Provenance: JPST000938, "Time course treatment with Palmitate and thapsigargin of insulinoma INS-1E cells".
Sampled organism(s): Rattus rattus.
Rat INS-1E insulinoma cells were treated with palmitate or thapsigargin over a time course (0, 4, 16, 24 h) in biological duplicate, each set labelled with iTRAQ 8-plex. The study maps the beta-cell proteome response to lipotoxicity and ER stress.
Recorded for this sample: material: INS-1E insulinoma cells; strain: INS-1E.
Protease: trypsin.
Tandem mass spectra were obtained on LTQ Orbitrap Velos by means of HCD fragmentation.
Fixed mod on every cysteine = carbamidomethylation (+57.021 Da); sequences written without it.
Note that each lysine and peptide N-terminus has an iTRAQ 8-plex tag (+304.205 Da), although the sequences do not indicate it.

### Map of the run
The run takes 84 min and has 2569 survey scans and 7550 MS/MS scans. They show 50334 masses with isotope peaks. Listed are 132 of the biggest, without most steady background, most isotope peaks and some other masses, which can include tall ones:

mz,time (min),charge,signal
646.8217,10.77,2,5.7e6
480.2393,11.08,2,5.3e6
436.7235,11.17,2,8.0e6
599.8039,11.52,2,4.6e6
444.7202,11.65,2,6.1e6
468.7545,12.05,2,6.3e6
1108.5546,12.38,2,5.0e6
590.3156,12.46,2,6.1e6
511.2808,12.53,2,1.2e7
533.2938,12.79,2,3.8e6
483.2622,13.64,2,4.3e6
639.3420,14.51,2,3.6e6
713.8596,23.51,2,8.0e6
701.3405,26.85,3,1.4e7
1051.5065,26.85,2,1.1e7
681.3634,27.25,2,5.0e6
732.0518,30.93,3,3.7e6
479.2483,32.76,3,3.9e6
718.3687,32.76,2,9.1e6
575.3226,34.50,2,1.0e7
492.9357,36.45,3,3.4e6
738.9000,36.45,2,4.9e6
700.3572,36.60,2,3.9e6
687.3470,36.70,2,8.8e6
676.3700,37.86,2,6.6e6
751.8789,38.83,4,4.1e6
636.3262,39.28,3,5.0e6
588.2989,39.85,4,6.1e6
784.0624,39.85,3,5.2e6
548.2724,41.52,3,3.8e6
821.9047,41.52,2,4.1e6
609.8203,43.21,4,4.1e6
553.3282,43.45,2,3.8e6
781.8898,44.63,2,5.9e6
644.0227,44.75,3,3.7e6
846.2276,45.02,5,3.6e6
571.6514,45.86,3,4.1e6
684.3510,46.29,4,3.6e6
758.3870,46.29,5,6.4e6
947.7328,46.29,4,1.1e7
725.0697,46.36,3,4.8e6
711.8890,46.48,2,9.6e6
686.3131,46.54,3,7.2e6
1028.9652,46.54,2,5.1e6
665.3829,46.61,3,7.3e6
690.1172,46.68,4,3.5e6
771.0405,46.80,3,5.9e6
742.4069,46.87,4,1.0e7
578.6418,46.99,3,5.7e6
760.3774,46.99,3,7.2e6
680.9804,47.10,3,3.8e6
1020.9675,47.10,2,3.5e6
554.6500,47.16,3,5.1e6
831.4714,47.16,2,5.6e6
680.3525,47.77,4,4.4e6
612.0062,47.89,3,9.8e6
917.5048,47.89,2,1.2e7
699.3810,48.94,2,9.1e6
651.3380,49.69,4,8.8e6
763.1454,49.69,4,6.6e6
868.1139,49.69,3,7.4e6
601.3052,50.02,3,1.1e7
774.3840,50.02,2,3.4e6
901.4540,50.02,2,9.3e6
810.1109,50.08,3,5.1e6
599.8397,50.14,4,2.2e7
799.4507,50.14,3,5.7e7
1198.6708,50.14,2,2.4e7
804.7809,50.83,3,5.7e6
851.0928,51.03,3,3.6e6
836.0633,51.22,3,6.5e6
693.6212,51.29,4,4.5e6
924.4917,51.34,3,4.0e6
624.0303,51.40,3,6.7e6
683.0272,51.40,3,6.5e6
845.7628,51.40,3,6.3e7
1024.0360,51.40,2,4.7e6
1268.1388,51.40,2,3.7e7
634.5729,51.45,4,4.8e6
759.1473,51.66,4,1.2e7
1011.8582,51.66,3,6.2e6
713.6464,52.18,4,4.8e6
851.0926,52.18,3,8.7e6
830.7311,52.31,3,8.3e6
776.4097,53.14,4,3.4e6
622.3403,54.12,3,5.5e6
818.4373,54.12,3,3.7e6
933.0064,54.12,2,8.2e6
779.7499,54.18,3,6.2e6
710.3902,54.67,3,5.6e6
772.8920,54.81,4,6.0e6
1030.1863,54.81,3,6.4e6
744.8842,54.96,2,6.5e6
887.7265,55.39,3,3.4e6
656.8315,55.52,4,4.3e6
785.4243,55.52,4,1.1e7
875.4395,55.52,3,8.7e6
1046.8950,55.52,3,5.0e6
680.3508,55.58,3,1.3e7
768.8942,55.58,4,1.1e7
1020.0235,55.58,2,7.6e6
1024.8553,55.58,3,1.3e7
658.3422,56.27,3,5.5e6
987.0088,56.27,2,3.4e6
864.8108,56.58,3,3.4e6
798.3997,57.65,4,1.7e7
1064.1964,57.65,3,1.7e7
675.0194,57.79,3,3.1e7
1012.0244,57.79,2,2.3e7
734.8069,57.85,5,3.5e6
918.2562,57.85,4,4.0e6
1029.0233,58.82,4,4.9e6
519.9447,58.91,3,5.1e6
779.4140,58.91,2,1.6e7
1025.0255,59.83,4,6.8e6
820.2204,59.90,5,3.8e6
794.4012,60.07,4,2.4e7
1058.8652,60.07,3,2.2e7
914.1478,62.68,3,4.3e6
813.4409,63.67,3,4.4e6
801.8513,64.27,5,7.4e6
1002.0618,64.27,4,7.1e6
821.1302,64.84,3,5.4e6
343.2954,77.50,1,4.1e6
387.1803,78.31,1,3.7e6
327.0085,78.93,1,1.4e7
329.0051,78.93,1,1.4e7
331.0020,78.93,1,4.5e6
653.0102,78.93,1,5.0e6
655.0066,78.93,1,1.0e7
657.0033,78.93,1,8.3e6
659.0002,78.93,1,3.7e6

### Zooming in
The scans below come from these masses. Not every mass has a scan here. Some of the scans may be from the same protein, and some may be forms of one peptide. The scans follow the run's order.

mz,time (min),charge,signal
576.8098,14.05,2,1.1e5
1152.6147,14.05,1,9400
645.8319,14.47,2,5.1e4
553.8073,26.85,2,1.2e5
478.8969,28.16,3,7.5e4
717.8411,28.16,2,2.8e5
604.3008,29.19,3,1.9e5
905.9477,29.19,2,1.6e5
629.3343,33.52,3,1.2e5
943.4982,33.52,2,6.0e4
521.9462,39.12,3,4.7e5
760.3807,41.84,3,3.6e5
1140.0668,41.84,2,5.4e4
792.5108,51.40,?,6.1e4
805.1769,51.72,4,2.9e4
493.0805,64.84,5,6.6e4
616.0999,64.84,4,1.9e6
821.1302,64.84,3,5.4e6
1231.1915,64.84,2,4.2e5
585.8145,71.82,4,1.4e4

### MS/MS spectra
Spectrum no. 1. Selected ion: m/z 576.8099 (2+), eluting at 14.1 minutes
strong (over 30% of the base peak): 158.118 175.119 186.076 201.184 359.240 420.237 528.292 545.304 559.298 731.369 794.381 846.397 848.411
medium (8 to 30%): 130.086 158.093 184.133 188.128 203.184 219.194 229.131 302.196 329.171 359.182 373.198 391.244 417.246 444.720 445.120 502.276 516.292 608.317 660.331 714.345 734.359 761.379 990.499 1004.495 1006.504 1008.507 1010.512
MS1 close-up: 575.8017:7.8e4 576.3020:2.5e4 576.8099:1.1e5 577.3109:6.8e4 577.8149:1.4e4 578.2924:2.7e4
ID: STDADLAR - confident, 99%
From: C-Maf-inducing protein (Cmip, A0A0G2JYB9, Rattus norvegicus)
Identified fragments:
- y_1, 175.119
- y_3, 359.240
- y_5, 545.304
- y_6, 660.331
- y_7, 761.379
- b_3, 608.317
- b_5, 794.381
- y_1-17, 158.093
- y_2-17, 229.131

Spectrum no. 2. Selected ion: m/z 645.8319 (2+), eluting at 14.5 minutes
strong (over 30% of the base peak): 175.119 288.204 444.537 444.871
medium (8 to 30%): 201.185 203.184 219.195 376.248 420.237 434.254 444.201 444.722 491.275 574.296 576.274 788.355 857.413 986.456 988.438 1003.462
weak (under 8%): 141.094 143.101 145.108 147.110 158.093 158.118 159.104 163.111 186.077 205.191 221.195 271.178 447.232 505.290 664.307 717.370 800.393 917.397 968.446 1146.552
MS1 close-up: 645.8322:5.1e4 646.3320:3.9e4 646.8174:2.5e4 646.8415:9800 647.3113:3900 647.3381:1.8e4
ID: EGPEGNDIR - confident, 99%
From: AMP deaminase 2 (Ampd2, Q02356, Rattus norvegicus) (or a close relative)
Identified fragments:
- y_1, 175.119
- y_2, 288.204
- y_5, 574.296
- y_7, 800.393
- y_8, 857.413
- b_1, 434.254
- b_2, 491.275
- b_4, 717.370
- b_7, 1003.462
- y_1-17, 158.093
- y_2-17, 271.178

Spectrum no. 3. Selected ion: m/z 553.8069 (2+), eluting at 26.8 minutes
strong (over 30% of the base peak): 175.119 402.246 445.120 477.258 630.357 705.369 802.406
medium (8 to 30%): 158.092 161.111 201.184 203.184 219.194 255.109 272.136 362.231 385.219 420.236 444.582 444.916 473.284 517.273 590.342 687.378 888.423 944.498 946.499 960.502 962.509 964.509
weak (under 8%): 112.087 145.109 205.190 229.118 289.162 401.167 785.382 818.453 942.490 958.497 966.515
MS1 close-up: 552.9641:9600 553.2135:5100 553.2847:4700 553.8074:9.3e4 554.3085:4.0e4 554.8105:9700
ID: GDLDLNR - confident, 99%
From: Probable JmjC domain-containing histone demethylation protein 2C (Jmjd1c, A0A8I5ZN85, Rattus norvegicus)
Identified fragments:
- y_1, 175.119
- y_2, 289.162
- y_3, 402.246
- y_4, 517.273
- y_5, 630.357
- b_1, 362.231
- b_2, 477.258
- b_3, 590.342
- b_4, 705.369
- b_5, 818.453
- y_1-17, 158.092
- y_2-17, 272.136
- y_3-17, 385.219
- DL internal, 229.118
- immonium R-17, 112.087

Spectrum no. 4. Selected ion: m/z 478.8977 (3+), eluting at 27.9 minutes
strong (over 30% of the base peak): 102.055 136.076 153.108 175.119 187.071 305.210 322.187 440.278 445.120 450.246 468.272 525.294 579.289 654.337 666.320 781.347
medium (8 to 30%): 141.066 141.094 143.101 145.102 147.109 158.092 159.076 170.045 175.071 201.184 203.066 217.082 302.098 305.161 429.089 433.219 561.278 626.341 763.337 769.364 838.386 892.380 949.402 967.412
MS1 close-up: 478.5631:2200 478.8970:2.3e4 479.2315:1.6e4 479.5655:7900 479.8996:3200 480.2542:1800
ID: YGEDSEQFR - confident, 99%
From: Renin receptor (Atp6ap2, Q6AXS4, Rattus norvegicus)
Identified fragments:
- y_1, 175.119
- y_2, 322.187
- y_3, 450.246
- y_4, 579.289
- y_5, 666.320
- y_6, 781.347
- y_8, 967.412
- b_1, 468.272
- b_2, 525.294
- b_3, 654.337
- b_4, 769.364
- y_1-17, 158.092
- y_2-17, 305.161
- y_3-17, 433.219
- y_4-18, 561.278
- y_6-18, 763.337
- y_7-18, 892.380
- y_8-18, 949.402
- b_5-18, 838.386
- a_1, 440.278
- a_3, 626.341
- GE-28 internal, 159.076
- DS-28 internal, 175.071
- GE internal, 187.071
- DS internal, 203.066
- SE internal, 217.082
- GED internal, 302.098
- immonium E, 102.055
- immonium Y, 136.076
- tag ion, 305.210

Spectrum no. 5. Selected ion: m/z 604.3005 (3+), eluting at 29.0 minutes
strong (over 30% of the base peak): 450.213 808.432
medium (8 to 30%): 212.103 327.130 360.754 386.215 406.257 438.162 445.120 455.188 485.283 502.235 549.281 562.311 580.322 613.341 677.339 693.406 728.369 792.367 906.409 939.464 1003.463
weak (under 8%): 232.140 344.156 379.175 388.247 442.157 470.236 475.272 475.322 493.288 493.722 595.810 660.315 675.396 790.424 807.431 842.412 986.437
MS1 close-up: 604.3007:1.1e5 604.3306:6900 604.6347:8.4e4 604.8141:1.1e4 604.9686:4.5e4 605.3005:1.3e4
ID: TSSLDPNDQVAM(+15.99)GR - confident, 99%
From: Protein AATF (Aatf, Q9QYW0, Rattus norvegicus)
Identified fragments:
- y_2, 232.140
- y_3, 379.175
- y_4, 450.213
- y_5, 549.281
- y_6, 677.339
- y_7, 792.367
- y_8, 906.409
- y_9, 1003.463
- y_9^2, 502.235
- b_1, 406.257
- b_2, 493.288
- b_3, 580.322
- b_4, 693.406
- b_5, 808.432
- y_4-64, 386.215
- y_5-64, 485.283
- y_6-64, 613.341
- y_6-17, 660.315
- y_7-64, 728.369
- y_8-64, 842.412
- y_9-64, 939.464
- y_9-17, 986.437
- y_9-64^2, 470.236
- y_9-17^2, 493.722
- b_3-18, 562.311
- b_4-18, 675.396
- b_5-18, 790.424
- PN internal, 212.103
- DPN internal, 327.130
- DPND internal, 442.157
- PNDQ internal, 455.188

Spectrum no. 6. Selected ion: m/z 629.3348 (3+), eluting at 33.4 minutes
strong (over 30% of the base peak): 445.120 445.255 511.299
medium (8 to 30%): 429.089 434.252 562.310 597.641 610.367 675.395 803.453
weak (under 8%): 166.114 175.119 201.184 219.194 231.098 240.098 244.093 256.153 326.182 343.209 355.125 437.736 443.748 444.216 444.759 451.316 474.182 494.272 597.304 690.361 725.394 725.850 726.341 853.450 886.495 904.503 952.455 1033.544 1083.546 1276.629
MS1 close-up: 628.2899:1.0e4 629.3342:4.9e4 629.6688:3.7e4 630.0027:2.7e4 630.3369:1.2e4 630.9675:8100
ID: EQLQTEQDVPAPAR - confident, 99%
From: E3 ubiquitin-protein ligase RNF170 (Rnf170, A6IVZ0, Rattus norvegicus)
Identified fragments:
- y_1, 175.119
- y_3, 343.209
- y_5, 511.299
- y_5^2, 256.153
- y_6, 610.367
- y_7, 725.394
- y_8, 853.450
- y_10, 1083.546
- b_1, 434.252
- b_2, 562.310
- b_3, 675.395
- b_4, 803.453
- b_5, 904.503
- b_6, 1033.544
- b_8, 1276.629
- y_3-17, 326.182
- y_5-17, 494.272
- y_11-18^2, 597.304
- b_5-18, 886.495
- TE internal, 231.098
- QD internal, 244.093
- TEQD internal, 474.182

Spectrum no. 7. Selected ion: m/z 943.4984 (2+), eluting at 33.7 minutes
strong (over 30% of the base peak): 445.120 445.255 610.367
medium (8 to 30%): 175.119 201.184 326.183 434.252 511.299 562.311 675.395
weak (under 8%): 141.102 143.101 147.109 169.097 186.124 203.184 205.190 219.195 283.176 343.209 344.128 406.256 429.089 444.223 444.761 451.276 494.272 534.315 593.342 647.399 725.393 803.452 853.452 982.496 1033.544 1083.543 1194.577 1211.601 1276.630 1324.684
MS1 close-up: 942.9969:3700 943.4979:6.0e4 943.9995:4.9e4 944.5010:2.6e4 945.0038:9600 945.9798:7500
Same neutral mass as scan 6, in a different charge state and at about the same time. The peaks in common include scan 6's b_8, y_1, y_3, y_5, y_6, y_7, y_8 and y_10.
ID: EQLQTEQDVPAPAR - confident, 99%
From: E3 ubiquitin-protein ligase RNF170 (Rnf170, A6IVZ0, Rattus norvegicus)
Identified fragments:
- y_1, 175.119
- y_3, 343.209
- y_5, 511.299
- y_6, 610.367
- y_7, 725.393
- y_8, 853.452
- y_9, 982.496
- y_10, 1083.543
- y_11, 1211.601
- y_12, 1324.684
- b_1, 434.252
- b_2, 562.311
- b_3, 675.395
- b_4, 803.452
- b_6, 1033.544
- b_8, 1276.630
- y_3-17, 326.183
- y_5-17, 494.272
- y_6-17, 593.342
- y_11-17, 1194.577
- a_1, 406.256
- a_2, 534.315
- a_3, 647.399
- PA-28 internal, 141.102
- PA internal, 169.097

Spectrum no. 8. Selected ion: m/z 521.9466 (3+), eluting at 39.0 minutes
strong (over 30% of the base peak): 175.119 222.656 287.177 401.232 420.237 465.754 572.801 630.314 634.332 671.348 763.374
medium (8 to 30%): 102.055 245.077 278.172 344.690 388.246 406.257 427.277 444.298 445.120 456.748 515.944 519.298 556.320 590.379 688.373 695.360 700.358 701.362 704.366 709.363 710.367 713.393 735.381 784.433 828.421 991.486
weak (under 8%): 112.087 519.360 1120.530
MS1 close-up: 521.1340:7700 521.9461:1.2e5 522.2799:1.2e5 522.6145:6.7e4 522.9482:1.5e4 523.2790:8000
ID: DVDELDEIRR - confident, 99%
From: WW domain binding protein 5 (Predicted), isoform CRA_a (Tceal9, A0A8I5ZNB4, Rattus norvegicus)
Identified fragments:
- y_1, 175.119
- y_3^2, 222.656
- y_4^2, 287.177
- y_5, 688.373
- y_5^2, 344.690
- y_6^2, 401.232
- y_7^2, 465.754
- y_9^2, 572.801
- b_1, 420.237
- b_3, 634.332
- b_4, 763.374
- b_6, 991.486
- b_7, 1120.530
- b_9^2, 695.360
- y_3-17, 427.277
- y_4-17, 556.320
- y_4-18^2, 278.172
- y_5-17, 671.348
- y_6-17, 784.433
- y_7-18^2, 456.748
- a_4, 735.381
- p-18^3, 515.944
- DE internal, 245.077
- immonium E, 102.055
- immonium R-17, 112.087

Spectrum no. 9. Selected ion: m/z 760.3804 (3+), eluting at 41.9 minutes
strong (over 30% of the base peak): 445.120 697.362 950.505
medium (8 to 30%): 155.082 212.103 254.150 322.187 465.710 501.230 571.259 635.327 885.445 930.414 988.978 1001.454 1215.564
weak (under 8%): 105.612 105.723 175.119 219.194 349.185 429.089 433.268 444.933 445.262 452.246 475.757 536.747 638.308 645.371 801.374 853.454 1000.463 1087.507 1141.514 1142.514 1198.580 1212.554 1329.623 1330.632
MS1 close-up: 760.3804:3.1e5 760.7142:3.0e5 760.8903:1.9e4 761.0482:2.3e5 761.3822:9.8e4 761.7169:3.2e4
ID: M(+15.99)ADYEAASAVPGVPAEQPR - confident, 99%
From: Mitochondrial import inner membrane translocase subunit Tim10 B (Timm10b, Q9R1B1, Rattus norvegicus)
Identified fragments:
- y_1, 175.119
- y_6, 697.362
- y_6^2, 349.185
- y_8, 853.454
- y_9, 950.505
- y_9^2, 475.757
- b_1, 452.246
- b_3, 638.308
- b_4, 801.374
- b_5, 930.414
- b_6, 1001.454
- b_10, 1329.623
- b_8-18, 1141.514
- b_9-18, 1212.554
- PG internal, 155.082
- VPG internal, 254.150
- b_8-18 iso1, 1142.514
- b_10 iso1, 1330.632

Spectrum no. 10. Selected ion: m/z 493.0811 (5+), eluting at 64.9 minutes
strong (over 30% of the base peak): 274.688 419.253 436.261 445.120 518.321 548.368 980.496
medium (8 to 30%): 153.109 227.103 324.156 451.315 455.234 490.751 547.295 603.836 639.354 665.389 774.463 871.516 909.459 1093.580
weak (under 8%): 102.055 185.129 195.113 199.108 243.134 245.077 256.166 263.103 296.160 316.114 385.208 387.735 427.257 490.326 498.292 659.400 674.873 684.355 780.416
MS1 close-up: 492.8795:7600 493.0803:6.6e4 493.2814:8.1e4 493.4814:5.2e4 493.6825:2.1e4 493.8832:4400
ID: NVFDEAILAALEPPEPK - confident, 99%
From: Cell division control protein 42 homolog (Cdc42, Q8CFN2, Rattus norvegicus)
Identified fragments:
- y_1, 451.315
- y_2, 548.368
- y_2^2, 274.688
- y_4, 774.463
- y_4^2, 387.735
- y_5, 871.516
- y_5^2, 436.261
- b_1, 419.253
- b_2, 518.321
- b_3, 665.389
- b_4, 780.416
- b_5, 909.459
- b_6, 980.496
- b_7, 1093.580
- y_3-18, 659.400
- y_5-18^2, 427.257
- a_2, 490.326
- AI internal, 185.129
- PP internal, 195.113
- EP-28 internal, 199.108
- EP internal, 227.103
- LE internal, 243.134
- DE internal, 245.077
- LAA internal, 256.166
- FD internal, 263.103
- DEA internal, 316.114
- EPP internal, 324.156
- AALE internal, 385.208
- immonium E, 102.055

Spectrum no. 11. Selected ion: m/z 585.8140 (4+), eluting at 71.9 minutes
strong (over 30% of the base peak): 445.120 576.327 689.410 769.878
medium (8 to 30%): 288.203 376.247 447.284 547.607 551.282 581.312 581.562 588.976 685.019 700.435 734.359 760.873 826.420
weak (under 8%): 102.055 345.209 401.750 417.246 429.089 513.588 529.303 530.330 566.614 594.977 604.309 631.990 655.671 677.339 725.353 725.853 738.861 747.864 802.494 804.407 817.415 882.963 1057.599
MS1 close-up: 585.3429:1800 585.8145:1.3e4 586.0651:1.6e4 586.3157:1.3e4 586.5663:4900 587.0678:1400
ID: unidentified

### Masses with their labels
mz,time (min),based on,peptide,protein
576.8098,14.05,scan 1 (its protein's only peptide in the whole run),STDADLAR,Cmip (rests on one peptide)
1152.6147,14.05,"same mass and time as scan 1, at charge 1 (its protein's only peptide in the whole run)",STDADLAR,Cmip (rests on one peptide)
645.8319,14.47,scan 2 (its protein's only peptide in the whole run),EGPEGNDIR,Ampd2 (or a close relative) (rests on one peptide)
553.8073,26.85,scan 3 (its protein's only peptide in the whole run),GDLDLNR,Jmjd1c (rests on one peptide)
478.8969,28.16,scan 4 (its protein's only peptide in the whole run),YGEDSEQFR,Atp6ap2 (rests on one peptide)
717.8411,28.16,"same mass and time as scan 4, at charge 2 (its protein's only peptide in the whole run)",YGEDSEQFR,Atp6ap2 (rests on one peptide)
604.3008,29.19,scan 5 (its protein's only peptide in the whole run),TSSLDPNDQVAM(+15.99)GR,Aatf (rests on one peptide)
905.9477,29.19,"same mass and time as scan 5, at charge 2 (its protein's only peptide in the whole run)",TSSLDPNDQVAM(+15.99)GR,Aatf (rests on one peptide)
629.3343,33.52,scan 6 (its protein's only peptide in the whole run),EQLQTEQDVPAPAR,Rnf170 (rests on one peptide)
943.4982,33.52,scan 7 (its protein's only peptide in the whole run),EQLQTEQDVPAPAR,Rnf170 (rests on one peptide)
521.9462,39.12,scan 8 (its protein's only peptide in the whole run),DVDELDEIRR,Tceal9 (rests on one peptide)
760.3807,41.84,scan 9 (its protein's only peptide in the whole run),M(+15.99)ADYEAASAVPGVPAEQPR,Timm10b (rests on one peptide)
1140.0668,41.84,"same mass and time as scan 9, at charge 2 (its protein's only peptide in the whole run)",M(+15.99)ADYEAASAVPGVPAEQPR,Timm10b (rests on one peptide)
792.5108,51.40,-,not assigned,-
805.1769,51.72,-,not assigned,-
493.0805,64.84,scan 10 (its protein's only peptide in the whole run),NVFDEAILAALEPPEPK,Cdc42 (rests on one peptide)
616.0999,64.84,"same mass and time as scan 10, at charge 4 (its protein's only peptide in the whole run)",NVFDEAILAALEPPEPK,Cdc42 (rests on one peptide)
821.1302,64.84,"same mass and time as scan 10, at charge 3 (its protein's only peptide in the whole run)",NVFDEAILAALEPPEPK,Cdc42 (rests on one peptide)
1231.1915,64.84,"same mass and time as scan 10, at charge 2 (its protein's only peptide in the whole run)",NVFDEAILAALEPPEPK,Cdc42 (rests on one peptide)
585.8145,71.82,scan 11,not assigned,-